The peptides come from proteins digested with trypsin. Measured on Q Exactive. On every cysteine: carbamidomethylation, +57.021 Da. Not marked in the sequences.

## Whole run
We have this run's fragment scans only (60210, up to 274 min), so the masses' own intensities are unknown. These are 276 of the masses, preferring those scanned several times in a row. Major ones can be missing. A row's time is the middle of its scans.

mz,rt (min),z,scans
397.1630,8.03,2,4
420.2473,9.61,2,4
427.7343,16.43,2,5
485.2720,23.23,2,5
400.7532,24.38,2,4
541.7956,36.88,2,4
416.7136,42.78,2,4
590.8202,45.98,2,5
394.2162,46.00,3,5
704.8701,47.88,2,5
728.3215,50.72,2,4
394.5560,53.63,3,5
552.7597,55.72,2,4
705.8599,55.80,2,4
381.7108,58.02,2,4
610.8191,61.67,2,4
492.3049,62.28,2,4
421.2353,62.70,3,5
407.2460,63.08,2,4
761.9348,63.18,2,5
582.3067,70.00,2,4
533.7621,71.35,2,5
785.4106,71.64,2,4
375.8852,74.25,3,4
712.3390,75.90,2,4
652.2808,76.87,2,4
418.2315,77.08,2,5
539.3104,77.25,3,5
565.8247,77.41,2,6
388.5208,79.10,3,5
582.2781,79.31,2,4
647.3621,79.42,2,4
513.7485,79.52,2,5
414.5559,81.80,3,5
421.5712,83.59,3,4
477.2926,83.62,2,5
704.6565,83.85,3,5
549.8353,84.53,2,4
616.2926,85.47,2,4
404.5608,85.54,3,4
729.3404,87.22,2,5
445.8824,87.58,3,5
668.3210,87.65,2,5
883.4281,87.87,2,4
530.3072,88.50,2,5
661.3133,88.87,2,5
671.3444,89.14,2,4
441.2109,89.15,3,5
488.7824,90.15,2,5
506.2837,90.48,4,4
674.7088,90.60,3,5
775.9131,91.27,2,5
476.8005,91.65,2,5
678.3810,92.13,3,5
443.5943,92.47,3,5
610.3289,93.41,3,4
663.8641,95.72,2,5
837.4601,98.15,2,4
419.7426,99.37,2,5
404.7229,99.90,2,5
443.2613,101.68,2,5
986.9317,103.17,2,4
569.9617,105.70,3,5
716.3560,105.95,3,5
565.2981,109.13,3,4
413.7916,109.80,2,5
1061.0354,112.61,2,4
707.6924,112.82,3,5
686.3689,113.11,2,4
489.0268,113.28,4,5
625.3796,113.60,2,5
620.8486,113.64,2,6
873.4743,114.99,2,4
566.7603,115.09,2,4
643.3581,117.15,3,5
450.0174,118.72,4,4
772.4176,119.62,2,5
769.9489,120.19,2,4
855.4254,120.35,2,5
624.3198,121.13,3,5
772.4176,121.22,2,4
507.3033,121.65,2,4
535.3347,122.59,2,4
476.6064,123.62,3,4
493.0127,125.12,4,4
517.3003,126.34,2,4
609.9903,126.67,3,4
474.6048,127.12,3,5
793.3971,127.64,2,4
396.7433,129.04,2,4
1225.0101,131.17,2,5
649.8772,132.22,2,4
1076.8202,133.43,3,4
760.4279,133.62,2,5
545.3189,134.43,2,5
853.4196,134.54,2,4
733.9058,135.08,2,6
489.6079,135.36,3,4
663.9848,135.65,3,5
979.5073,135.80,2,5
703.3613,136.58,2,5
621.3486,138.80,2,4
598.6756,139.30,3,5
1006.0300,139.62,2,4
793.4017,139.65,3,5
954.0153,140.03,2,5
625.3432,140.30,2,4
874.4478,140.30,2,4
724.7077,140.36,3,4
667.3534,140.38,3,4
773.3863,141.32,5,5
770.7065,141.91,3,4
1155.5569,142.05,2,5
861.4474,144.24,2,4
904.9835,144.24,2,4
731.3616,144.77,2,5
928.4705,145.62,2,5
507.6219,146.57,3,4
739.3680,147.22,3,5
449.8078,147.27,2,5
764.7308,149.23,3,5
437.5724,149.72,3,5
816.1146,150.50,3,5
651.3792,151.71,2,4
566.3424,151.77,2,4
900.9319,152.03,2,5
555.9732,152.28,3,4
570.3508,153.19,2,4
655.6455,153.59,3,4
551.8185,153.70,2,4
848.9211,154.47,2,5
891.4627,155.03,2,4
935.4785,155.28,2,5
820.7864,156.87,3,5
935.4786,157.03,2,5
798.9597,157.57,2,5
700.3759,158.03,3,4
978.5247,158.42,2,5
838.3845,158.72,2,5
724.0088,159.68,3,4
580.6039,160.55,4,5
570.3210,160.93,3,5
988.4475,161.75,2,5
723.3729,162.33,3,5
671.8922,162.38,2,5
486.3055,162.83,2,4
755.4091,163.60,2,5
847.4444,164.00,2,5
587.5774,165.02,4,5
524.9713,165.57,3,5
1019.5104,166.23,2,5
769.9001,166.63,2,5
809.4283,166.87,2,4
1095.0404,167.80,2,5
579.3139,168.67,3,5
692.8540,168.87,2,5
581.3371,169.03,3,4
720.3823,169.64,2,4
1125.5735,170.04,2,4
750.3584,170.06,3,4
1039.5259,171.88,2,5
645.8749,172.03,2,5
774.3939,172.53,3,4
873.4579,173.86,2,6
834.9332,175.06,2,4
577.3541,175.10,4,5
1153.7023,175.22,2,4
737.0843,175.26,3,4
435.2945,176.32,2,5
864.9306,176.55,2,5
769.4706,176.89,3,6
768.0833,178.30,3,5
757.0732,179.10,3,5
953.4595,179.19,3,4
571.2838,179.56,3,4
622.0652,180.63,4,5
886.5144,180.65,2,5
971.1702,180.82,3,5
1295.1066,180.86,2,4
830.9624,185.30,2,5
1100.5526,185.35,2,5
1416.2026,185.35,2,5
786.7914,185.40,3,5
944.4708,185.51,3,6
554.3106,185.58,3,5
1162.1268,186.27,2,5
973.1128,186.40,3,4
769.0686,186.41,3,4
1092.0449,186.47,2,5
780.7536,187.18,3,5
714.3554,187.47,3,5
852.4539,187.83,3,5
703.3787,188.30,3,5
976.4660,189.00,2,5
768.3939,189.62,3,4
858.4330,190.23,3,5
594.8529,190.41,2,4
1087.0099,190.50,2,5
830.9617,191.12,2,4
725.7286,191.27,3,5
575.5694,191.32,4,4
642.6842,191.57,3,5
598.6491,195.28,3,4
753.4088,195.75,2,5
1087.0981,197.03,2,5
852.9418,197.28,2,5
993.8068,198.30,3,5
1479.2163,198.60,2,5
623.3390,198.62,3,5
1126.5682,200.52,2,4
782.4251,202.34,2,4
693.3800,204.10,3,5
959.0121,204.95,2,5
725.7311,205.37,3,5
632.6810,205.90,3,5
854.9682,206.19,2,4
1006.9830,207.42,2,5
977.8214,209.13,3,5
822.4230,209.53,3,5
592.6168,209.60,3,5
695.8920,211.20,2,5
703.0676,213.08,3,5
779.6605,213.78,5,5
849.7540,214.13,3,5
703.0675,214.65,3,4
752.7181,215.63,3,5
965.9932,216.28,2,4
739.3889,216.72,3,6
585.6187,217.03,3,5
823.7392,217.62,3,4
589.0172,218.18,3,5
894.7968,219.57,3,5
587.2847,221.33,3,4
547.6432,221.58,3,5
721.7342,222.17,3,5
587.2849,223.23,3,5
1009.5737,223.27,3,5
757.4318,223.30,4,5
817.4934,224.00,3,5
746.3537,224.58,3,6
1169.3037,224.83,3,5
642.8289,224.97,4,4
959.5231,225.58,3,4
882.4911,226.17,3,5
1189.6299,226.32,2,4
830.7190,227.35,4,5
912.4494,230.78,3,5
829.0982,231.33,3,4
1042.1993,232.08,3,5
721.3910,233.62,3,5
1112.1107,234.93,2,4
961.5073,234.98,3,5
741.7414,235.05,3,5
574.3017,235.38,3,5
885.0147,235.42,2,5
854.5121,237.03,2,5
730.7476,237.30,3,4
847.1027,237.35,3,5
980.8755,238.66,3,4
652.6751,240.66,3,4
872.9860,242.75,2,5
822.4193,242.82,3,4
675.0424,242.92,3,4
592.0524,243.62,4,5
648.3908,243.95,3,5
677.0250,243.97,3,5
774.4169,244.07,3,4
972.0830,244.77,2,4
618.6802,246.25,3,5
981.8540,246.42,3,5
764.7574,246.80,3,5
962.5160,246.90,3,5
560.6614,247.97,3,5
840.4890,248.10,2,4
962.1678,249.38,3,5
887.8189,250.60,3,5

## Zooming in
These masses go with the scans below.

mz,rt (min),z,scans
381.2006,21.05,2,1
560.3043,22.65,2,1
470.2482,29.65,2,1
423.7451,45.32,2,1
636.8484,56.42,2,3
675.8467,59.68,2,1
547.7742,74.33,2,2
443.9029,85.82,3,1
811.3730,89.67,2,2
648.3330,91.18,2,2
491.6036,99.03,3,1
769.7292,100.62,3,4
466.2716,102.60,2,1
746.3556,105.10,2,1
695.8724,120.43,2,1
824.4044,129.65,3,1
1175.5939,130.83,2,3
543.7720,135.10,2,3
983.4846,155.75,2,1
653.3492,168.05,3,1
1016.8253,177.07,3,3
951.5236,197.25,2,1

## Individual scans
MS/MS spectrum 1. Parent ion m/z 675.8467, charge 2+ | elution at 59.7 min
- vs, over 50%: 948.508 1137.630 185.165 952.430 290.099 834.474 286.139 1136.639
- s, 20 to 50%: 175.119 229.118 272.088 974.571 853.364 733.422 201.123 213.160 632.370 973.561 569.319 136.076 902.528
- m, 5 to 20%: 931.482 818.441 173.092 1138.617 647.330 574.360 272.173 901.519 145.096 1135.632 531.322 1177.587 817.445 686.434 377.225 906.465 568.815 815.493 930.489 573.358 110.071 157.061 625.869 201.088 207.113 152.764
Hits: {"SSDLNTTTTAALR": 0.99}
Assigned peaks: b2-H2O (157.061), y1 (175.119), b3-H2O (272.088), b3 (290.099), y5 (531.322), y6 (632.370), y7 (733.422), y8-NH3 (817.445), y8 (834.474), y9-H2O (930.489), y9-NH3 (931.482), y9 (948.508)

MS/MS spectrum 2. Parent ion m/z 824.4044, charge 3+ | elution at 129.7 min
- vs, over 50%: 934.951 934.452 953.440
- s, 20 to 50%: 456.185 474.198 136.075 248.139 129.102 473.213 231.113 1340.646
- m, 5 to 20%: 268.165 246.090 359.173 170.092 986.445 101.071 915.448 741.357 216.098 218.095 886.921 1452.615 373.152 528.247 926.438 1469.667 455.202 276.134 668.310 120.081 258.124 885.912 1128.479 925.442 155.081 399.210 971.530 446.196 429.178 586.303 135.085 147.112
Hits: {"QFNTIPGIMEGTTKPDYATCVK": 0.45, "QFNTIPGLMEGTTKPDYATCVK": 0.45}
Assigned peaks (best match): a1 (101.071), imm(F) (120.081), y1-H2O (129.102), imm(Y) (136.075), y1 (147.112), internal PG (155.081), internal NT (216.098), a2 (248.139), b2-H2O (258.124), internal IPG (268.165), b2 (276.134), b3-NH3 (373.152), b4-H2O (473.213), b4-NH3 (474.198), internal PGIME (528.247), b5-H2O (586.303), y6 (741.357), y16^2 (885.912), y17-H2O^2 (925.442), y17^2 (934.452), y17^2 13C (934.951), y8 (953.440), y12 (1340.646), y13 (1469.667)

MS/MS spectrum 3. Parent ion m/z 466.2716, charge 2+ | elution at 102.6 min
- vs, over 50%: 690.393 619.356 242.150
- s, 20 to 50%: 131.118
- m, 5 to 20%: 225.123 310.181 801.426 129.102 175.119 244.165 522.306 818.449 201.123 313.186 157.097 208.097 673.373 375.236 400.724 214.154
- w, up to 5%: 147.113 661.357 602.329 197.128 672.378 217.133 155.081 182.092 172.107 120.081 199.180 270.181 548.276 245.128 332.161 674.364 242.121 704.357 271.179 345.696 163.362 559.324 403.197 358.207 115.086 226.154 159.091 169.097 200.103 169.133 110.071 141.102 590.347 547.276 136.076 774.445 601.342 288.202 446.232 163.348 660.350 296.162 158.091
Hits: {"LQAPFSIR": 0.75, "LQAPFSLR": 0.20}
Assigned peaks (best match): imm(F) (120.081), internal AP-CO (141.102), y1-NH3 (158.091), internal AP (169.097), internal QA-CO (172.107), y1 (175.119), internal QA (200.103), internal SI (201.123), a2 (214.154), internal PF-CO (217.133), b2-NH3 (225.123), b2 (242.150), internal PF (245.128), y2-NH3 (271.179), y2 (288.202), b3-NH3 (296.162), y5^2 (310.181), b3 (313.186), internal PFS (332.161), y6^2 (345.696), y3-NH3 (358.207), y3 (375.236), y7-H2O^2 (400.724), internal APFS (403.197), y4 (522.306), y5-H2O (601.342), y5-NH3 (602.329), y5 (619.356), y6-H2O (672.378), y6-NH3 (673.373), y6 (690.393), y7-NH3 (801.426), y7 (818.449)

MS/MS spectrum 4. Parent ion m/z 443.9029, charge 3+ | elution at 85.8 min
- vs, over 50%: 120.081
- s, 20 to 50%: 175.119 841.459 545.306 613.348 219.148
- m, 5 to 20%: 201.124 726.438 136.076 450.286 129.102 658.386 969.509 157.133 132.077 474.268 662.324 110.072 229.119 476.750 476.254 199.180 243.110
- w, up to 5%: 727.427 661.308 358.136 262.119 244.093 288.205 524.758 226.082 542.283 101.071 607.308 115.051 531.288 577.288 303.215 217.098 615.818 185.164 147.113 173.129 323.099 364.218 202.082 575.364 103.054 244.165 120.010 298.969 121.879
Hits: {"VFNQDLYFKR": 0.99}
Assigned peaks: imm(Q) (101.071), imm(F) (120.081), imm(Y) (136.076), y1 (175.119), internal DL-CO (201.124), a2 (219.148), internal DL (229.119), internal NQ (243.110), internal QD (244.093), internal FN (262.119), y2 (303.215), internal NQD (358.136), y3 (450.286), y7-H2O^2 (476.254), y7-NH3^2 (476.750), y8^2 (542.283), y9-NH3^2 (607.308), y4 (613.348), y9^2 (615.818), y5 (726.438), y6 (841.459), y7 (969.509)

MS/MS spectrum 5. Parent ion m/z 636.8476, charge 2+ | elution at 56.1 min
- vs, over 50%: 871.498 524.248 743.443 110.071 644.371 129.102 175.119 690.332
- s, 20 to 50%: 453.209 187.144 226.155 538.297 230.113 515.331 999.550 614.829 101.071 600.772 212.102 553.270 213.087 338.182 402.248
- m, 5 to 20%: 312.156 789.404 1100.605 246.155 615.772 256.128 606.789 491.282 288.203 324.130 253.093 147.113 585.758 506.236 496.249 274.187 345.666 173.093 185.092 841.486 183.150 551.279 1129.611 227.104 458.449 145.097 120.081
Hits: {"ATTQQVEIQVR": 0.99}
Assigned peaks: imm(Q) (101.071), a2 (145.097), b2 (173.093), y1 (175.119), b3-H2O (256.128), y2 (274.187), y3 (402.248), y8-H2O^2 (491.282), y4 (515.331), y5 (644.371), y6 (743.443), y7 (871.498), y8 (999.550), y9 (1100.605)

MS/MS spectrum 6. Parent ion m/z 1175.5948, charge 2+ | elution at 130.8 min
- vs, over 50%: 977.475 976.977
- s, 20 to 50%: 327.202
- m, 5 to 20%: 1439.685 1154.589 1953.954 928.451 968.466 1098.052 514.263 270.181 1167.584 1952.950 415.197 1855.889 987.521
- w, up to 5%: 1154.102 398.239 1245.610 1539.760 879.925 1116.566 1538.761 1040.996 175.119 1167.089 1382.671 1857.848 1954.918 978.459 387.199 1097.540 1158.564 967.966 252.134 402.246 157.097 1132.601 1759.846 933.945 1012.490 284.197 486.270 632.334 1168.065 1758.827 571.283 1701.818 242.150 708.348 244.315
Hits: {"(carb)-LIGAPPGYVGHEEGGQLTEQVR": 0.85}
Assigned peaks: b1 (157.097), y1 (175.119), internal QL (242.150), internal PPG (252.134), b2 (270.181), b3 (327.202), b4 (398.239), y3 (402.246), internal PPGY (415.197), y4-NH3 (514.263), internal PPGYVG (571.283), y5 (632.334), y16^2 (879.925), y17^2 (928.451), y18-H2O^2 (967.966), y18-NH3^2 (968.466), y18^2 (976.977), y18^2 13C (977.475), y9 (987.521), y19^2 (1012.490), y20^2 (1040.996), y21^2 (1097.540), y10 (1116.566), parent-NH3^2 (1167.089), parent-NH3^2 13C (1167.584), y11 (1245.610), y12 (1382.671), y13 (1439.685), y14 (1538.761), y14 13C (1539.760), y15 (1701.818), y16 (1758.827), y17 (1855.889), y18 (1952.950), y18 13C (1953.954)

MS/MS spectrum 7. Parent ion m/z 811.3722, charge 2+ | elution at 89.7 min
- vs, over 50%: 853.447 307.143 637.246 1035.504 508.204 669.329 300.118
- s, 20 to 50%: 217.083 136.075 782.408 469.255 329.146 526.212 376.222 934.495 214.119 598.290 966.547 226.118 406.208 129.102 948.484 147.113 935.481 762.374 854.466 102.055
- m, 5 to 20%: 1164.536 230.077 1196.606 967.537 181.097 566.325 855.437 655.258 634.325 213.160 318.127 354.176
Hits: {"VNDEESSVQDLVCK": 0.99}
Assigned peaks: imm(E) (102.055), y1-H2O (129.102), y1 (147.113), b2 (214.119), y2 (307.143), b3 (329.146), y3 (406.208), y5 (634.325), y6 (762.374), y8 (948.484), y9 (1035.504), y10 (1164.536)

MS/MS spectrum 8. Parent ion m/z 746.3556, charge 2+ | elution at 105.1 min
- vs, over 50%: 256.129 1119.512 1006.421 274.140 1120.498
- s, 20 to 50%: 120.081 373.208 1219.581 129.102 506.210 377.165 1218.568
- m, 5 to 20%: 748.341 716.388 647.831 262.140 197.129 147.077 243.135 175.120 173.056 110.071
Hits: {"SSVVIEEIEEDDK": 0.99}
Assigned peaks: y1-H2O (129.102), a2 (147.077), internal IE (243.135), b3-H2O (256.129), y2 (262.140), b3 (274.140), b4 (373.208), y3 (377.165), y4 (506.210), y6 (748.341), y8 (1006.421), y9 (1119.512), y10 (1218.568), y10 13C (1219.581)

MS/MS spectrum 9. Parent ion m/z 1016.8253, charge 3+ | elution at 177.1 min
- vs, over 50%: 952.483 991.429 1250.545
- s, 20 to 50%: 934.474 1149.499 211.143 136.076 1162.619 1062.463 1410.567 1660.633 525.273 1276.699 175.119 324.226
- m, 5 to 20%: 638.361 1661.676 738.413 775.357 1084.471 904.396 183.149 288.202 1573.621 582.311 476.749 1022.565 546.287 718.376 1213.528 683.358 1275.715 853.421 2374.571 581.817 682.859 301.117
Hits: {"FGPHLAEAVPLLIN(deam)YCTSASENDEELR as its M+2 isotope": 0.65, "FGPHLAEAVPLLINYCTSASENDEELR as its M+3 isotope": 0.25}
Assigned peaks (best match): imm(Y) (136.076), y1 (175.119), y2 (288.202), internal PLL (324.226), y4 (546.287), y6 (775.357), y7 (904.396), y8 (991.429), y9 (1062.463), y10 (1149.499), y11 (1250.545), y12 (1410.567), y13 (1573.621)

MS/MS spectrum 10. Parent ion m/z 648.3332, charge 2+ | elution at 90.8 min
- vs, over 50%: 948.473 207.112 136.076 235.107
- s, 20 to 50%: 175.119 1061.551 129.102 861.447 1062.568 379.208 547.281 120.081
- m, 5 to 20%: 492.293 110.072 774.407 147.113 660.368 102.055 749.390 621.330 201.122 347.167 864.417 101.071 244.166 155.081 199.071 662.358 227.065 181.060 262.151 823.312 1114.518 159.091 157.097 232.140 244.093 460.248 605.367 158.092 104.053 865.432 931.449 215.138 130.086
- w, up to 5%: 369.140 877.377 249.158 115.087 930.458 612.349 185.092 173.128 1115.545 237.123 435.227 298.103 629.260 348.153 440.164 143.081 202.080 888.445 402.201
Hits: {"AYISSNLSLGDR": 0.99}
Assigned peaks: imm(Y) (136.076), y1-NH3 (158.092), internal IS-CO (173.128), y1 (175.119), internal IS (201.122), internal SN (202.080), a2 (207.112), b2 (235.107), y3 (347.167), internal ISSN (402.201), b4 (435.227), y4 (460.248), y5 (547.281), y6 (660.368), b7 (749.390), y7 (774.407), y8 (861.447), y9-H2O (930.458), y9-NH3 (931.449), y9 (948.473), y10 (1061.551)

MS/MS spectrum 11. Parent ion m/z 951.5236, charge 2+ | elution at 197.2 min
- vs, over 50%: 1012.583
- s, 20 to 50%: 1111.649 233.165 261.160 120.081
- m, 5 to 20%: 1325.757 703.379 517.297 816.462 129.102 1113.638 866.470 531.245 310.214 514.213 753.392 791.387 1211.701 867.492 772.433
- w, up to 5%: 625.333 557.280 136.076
Hits: {"IFSTENVVPVLWEQLK": 0.90}
Assigned peaks: imm(F) (120.081), y1-H2O (129.102), a2 (233.165), b2 (261.160), internal PVL (310.214), y4 (517.297), internal PVLWE (625.333), y5 (703.379), internal PVLWEQ (753.392), b7 (791.387), y6 (816.462), y8 (1012.583), y9 (1111.649)

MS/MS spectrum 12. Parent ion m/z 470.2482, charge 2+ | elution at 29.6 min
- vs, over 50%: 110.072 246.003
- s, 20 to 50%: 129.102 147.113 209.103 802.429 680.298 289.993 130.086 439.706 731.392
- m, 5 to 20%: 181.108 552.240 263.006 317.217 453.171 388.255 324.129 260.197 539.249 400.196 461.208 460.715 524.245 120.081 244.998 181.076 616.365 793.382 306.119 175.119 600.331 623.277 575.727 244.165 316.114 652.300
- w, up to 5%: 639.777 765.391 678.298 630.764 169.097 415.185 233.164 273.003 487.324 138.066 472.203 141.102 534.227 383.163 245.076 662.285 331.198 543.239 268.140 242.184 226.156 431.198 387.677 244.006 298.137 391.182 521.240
Hits: {"HADEVAGLK": 0.99}
Assigned peaks: imm(H) (110.072), y1-H2O (129.102), y1-NH3 (130.086), y1 (147.113), a2 (181.108), b2 (209.103), y2-H2O (242.184), y5^2 (244.165), internal DE (245.076), y2 (260.197), b3-H2O (306.119), internal ADE (316.114), y3 (317.217), b3 (324.129), y4 (388.255), internal ADEV (415.185), b4 (453.171), y5 (487.324), a5 (524.245), b5-H2O (534.227), b5 (552.240), y6 (616.365), b6 (623.277), a7 (652.300), b7-H2O (662.285), b7 (680.298), y7 (731.392), a8 (765.391), b8 (793.382), y8 (802.429)

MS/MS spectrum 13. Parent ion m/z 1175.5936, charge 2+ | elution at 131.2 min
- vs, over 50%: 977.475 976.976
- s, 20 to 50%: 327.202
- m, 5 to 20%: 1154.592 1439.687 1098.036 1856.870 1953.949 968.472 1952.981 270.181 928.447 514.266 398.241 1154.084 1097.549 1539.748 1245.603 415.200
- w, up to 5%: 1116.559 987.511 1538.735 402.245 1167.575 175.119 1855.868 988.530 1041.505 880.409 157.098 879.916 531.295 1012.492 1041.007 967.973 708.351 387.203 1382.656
The same precursor as scan 6 and at about the same time. The peaks in common include scan 6's y16^2, y17, y17^2, y18, y18^2, y19^2, y20^2 and y21^2.
Hits: {"(carb)-LIGAPPGYVGHEEGGQLTEQVR": 0.85}
Assigned peaks: b1 (157.098), y1 (175.119), b2 (270.181), b3 (327.202), b4 (398.241), y3 (402.245), internal PPGY (415.200), y4-NH3 (514.266), y4 (531.295), y16^2 (879.916), y17^2 (928.447), y18-H2O^2 (967.973), y18-NH3^2 (968.472), y18^2 (976.976), y18^2 13C (977.475), y9 (987.511), y19^2 (1012.492), y20^2 (1041.007), y20^2 13C (1041.505), y21^2 (1097.549), y10 (1116.559), y11 (1245.603), y12 (1382.656), y13 (1439.687), y14 (1538.735), y14 13C (1539.748), y17 (1855.868), y17 13C (1856.870), y18 (1952.981)

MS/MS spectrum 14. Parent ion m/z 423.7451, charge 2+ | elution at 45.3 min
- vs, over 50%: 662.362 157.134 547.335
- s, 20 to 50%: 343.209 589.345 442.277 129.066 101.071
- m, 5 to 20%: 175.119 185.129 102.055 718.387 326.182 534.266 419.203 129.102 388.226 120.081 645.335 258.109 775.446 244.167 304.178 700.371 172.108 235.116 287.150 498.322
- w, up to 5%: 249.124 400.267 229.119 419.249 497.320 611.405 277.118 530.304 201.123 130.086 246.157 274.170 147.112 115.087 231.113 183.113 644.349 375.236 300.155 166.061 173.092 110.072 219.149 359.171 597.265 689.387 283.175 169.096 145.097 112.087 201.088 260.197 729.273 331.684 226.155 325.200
Hits: {"ALDFRPK": 0.99}
Assigned peaks: imm(R-NH3) (112.087), imm(F) (120.081), y1-H2O (129.102), y1-NH3 (130.086), y1 (147.112), a2 (157.134), b2 (185.129), internal LD-CO (201.123), y2-H2O (226.155), internal LD (229.119), y2 (244.167), y4^2 (274.170), b3 (300.155), internal FR (304.178), y5^2 (331.684), y6^2 (388.226), y3 (400.267), internal DFR (419.203), y4-NH3 (530.304), y4 (547.335), y5-H2O (644.349), y5-NH3 (645.335), y5 (662.362), b6 (700.371), y6 (775.446)
Another precursor seems to contribute: GAEFVPAR/2 at m/z 423.73, with b2 (129.066), y1 (175.119), y2 (246.157), b3 (258.109), y3 (343.209), y4 (442.277), y5 (589.345), y6 (718.387)

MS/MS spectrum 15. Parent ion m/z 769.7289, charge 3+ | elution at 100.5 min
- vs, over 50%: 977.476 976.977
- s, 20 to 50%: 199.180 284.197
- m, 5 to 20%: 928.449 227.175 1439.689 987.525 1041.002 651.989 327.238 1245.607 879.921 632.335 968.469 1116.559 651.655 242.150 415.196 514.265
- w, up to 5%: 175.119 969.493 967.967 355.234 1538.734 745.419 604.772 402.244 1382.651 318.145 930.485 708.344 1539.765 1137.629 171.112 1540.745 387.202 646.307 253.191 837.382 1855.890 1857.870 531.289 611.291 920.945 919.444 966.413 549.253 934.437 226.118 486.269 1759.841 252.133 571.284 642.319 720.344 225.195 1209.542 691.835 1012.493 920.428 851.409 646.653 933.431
Against scan 13, the neutral mass is about 43.01 Da lighter. Recurring here: scan 13's y13, y14, y16^2, y17, y17^2, y18^2, y19^2 and y20^2. Moved by the same mass: scan 13's b2 to 227.175, b3 to 284.197, b4 to 355.234.
Hits: {"LIGAPPGYVGHEEGGQLTEQVR": 0.99}
Assigned peaks: internal IG (171.112), y1 (175.119), a2 (199.180), internal GAP (226.118), b2 (227.175), internal QL (242.150), internal PPG (252.133), b3 (284.197), internal PGY (318.145), a4 (327.238), b4 (355.234), y3 (402.244), internal PPGY (415.196), y4-NH3 (514.265), y4 (531.289), internal PPGYVG (571.284), internal PGYVGH (611.291), y5 (632.335), y12^2 (691.835), y13^2 (720.344), y6 (745.419), y15^2 (851.409), y16^2 (879.921), y17-H2O^2 (919.444), y17^2 (928.449), y18-H2O^2 (967.967), y18-NH3^2 (968.469), y18^2 (976.977), y18^2 13C (977.476), y9 (987.525), y19^2 (1012.493), y20^2 (1041.002), y10 (1116.559), y11 (1245.607), y12 (1382.651), y13 (1439.689), y14 (1538.734), b18-NH3 (1759.841), y17 (1855.890)

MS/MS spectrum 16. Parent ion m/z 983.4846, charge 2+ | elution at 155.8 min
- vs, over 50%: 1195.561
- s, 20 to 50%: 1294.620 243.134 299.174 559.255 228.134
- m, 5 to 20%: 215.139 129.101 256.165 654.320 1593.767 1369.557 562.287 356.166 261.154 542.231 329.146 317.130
Hits: {"ELMANLVSMQSSLSDVNK": 0.90}
Assigned peaks: y1-H2O (129.101), a2 (215.139), internal NL (228.134), b2 (243.134), y2 (261.154), internal MAN (317.130), internal DVN (329.146), b3-H2O (356.166), b5-NH3 (542.231), b5 (559.255), y5 (562.287), b6-H2O (654.320), y11 (1195.561), y12 (1294.620)

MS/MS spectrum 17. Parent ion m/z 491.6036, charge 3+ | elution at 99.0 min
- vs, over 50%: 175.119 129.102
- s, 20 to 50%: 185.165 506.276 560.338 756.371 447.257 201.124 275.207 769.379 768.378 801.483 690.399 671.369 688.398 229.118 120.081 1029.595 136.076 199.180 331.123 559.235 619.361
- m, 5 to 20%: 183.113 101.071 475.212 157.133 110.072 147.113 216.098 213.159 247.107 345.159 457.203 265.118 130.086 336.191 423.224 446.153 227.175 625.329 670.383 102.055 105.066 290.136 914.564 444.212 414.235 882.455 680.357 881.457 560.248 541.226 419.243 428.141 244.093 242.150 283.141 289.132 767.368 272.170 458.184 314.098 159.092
Hits: {"LDSQDLLQIGDKK": 0.99}
Assigned peaks: imm(Q) (101.071), y1-H2O (129.102), y1-NH3 (130.086), y1 (147.113), a2 (201.124), b2 (229.118), y2 (275.207), internal DSQ (331.123), y6-NH3^2 (336.191), internal IGDK (414.235), b4 (444.212), internal DSQD (446.153), y4 (447.257), b5-H2O (541.226), b5 (559.235), y5 (560.338), y6-H2O (670.383), y6-NH3 (671.369), y12^2 (680.357), y6 (688.398), b7-NH3 (768.378), y7 (801.483), y8 (914.564), y9 (1029.595)

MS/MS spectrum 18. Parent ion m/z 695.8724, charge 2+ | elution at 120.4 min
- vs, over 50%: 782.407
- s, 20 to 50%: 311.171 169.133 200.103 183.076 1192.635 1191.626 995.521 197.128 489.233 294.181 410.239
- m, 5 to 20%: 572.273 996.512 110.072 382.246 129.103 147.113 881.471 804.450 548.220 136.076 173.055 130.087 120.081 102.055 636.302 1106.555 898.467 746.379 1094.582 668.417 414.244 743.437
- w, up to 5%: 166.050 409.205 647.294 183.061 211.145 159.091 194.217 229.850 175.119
Hits: {"AQPVNVPIYDFK": 0.99}
Assigned peaks: imm(F) (120.081), y1-H2O (129.103), y1-NH3 (130.087), imm(Y) (136.076), y1 (147.113), internal PV-CO (169.133), b2-NH3 (183.076), internal PV (197.128), b2 (200.103), internal PI (211.145), y2 (294.181), internal PVN (311.171), y3 (409.205), internal PVNV (410.239), internal PIYD (489.233), y4 (572.273), internal PIYDF (636.302), y6 (782.407), y7 (881.471), y8 (995.521), y9 (1094.582), y10 (1191.626), y10 13C (1192.635)

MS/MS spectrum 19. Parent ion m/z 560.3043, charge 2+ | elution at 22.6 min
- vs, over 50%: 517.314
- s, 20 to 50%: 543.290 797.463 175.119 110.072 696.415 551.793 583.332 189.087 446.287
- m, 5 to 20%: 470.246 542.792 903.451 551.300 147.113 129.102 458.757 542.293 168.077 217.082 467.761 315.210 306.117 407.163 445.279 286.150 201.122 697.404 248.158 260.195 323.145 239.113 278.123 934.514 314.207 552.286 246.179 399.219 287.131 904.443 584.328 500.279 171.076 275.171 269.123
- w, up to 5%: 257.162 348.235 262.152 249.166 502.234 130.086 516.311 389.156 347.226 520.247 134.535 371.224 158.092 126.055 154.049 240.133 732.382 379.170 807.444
Hits: {"QGHTLLAHSR": 0.99}
Assigned peaks: imm(H) (110.072), a2 (158.092), b2-H2O (168.077), y1 (175.119), y2 (262.152), b3-NH3 (306.117), b3 (323.145), b4-NH3 (407.163), y8-H2O^2 (458.757), y8^2 (467.761), y4 (470.246), b5-NH3 (520.247), parent-H2O^2 (551.300), parent-NH3^2 (551.793), y5 (583.332), y6 (696.415), y7 (797.463), y8 (934.514)

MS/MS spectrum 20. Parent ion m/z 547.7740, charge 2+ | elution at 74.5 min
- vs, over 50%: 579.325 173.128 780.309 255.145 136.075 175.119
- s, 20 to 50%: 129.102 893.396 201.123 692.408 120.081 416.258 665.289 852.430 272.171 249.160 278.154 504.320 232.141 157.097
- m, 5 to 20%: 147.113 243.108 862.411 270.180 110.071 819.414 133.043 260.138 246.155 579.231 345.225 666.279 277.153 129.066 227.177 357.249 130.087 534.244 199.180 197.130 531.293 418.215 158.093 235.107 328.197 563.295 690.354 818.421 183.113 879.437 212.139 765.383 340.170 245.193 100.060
Hits: {"AGNCLYALGR": 0.99}
Assigned peaks: b2 (129.066), imm(C(cam)) (133.043), imm(Y) (136.075), y1-NH3 (158.093), y1 (175.119), y2 (232.141), b3 (243.108), y3-NH3 (328.197), y3 (345.225), y4 (416.258), y7-NH3^2 (418.215), y5 (579.325), y6 (692.408), y7 (852.430)

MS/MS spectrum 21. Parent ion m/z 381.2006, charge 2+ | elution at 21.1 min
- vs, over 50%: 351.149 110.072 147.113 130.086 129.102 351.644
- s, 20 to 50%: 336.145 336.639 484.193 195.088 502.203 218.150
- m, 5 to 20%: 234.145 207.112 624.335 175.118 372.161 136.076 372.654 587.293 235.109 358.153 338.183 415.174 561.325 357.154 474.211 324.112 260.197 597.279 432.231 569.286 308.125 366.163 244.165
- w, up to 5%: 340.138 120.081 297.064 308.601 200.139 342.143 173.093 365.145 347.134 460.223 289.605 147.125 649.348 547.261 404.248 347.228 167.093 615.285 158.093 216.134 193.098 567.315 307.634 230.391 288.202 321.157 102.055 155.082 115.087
Hits: {"HGYGSIK": 0.99}
Assigned peaks: imm(H) (110.072), y1-H2O (129.102), y1-NH3 (130.086), imm(Y) (136.076), y1 (147.113), a2 (167.093), b2 (195.088), y2 (260.197), internal YGS (308.125), b3-H2O (340.138), y3 (347.228), b3 (358.153), internal GYGS (365.145), y4 (404.248), b4 (415.174), a5 (474.211), b5-H2O (484.193), b5 (502.203), y5 (567.315), a6 (587.293), b6-H2O (597.279), b6 (615.285), y6 (624.335)

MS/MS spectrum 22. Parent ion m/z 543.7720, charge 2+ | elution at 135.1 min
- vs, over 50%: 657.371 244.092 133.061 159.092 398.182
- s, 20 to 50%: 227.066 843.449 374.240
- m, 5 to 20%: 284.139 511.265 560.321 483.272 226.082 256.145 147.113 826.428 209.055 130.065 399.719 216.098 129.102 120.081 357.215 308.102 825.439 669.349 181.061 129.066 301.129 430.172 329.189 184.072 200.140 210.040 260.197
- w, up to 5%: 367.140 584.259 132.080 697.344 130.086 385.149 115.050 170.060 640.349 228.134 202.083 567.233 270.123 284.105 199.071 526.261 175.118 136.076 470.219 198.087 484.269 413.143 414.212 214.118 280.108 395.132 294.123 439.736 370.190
Hits: {"DQWPWNIK": 0.99}
Assigned peaks: y1-H2O (129.102), y1-NH3 (130.086), y1 (147.113), imm(W) (159.092), internal NI-CO (200.140), a2 (216.098), b2-H2O (226.082), b2-NH3 (227.066), internal NI (228.134), b2 (244.092), internal WP-CO (256.145), y2 (260.197), internal WP (284.139), internal WN (301.129), y5^2 (329.189), y3-NH3 (357.215), y3 (374.240), internal PWN (398.182), b3-NH3 (413.143), internal WNI (414.212), b3 (430.172), internal WPW (470.219), internal PWNI (511.265), y4 (560.321), internal WPWN (584.259), y5-NH3 (640.349), y5 (657.371), y6-NH3 (826.428), y6 (843.449)

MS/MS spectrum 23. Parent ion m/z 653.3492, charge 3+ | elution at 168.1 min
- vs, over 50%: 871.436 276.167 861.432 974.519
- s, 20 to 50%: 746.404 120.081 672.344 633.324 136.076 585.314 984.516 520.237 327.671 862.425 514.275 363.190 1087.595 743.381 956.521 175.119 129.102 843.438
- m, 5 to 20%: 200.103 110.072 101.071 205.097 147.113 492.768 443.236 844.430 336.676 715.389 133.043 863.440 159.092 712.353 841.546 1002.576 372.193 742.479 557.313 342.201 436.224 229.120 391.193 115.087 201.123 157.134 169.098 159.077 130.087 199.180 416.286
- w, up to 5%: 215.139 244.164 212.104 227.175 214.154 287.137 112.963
Hits: {"R(me)SGGAAASAQIIDLLEDTR": 0.80}
Assigned peaks: imm(Q) (101.071), internal AS (159.077), y1 (175.119), internal II-CO (199.180), internal AQ (200.103), internal ID-CO (201.123), internal II (227.175), internal ID (229.120), y2 (276.167), internal SAQ (287.137), b8-H2O^2 (327.671), b8^2 (336.676), internal IID (342.201), b9-H2O^2 (363.190), y3 (391.193), b10^2 (436.224), b5 (443.236), b11^2 (492.768), b6 (514.275), y4 (520.237), a7 (557.313), b7 (585.314), y5 (633.324), b8 (672.344), a9 (715.389), b9 (743.381), y6 (746.404), y7 (861.432), b10 (871.436), y8 (974.519), b11 (984.516), y9 (1087.595)

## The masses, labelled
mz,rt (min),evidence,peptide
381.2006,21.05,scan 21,HGYGSIK
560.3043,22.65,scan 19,QGHTLLAHSR
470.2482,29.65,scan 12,HADEVAGLK
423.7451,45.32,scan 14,ALDFRPK
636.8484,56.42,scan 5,ATTQQVEIQVR
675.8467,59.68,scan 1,SSDLNTTTTAALR
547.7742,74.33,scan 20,AGNCLYALGR
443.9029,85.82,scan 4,VFNQDLYFKR
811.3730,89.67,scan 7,VNDEESSVQDLVCK
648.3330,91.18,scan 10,AYISSNLSLGDR
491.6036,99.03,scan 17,LDSQDLLQIGDKK
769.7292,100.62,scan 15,LIGAPPGYVGHEEGGQLTEQVR
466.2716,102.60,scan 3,LQAPFSIR (I or L uncertain)
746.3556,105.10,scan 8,SSVVIEEIEEDDK
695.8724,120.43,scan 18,AQPVNVPIYDFK
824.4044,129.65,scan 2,QFNTIPGIMEGTTKPDYATCVK (I or L uncertain)
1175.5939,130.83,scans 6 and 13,(carb)-LIGAPPGYVGHEEGGQLTEQVR
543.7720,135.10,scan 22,DQWPWNIK
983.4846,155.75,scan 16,ELMANLVSMQSSLSDVNK
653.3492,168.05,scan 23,R(me)SGGAAASAQIIDLLEDTR (uncertain)
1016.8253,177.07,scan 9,FGPHLAEAVPLLIN(deam)YCTSASENDEELR as its M+2 isotope (uncertain)
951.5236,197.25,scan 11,IFSTENVVPVLWEQLK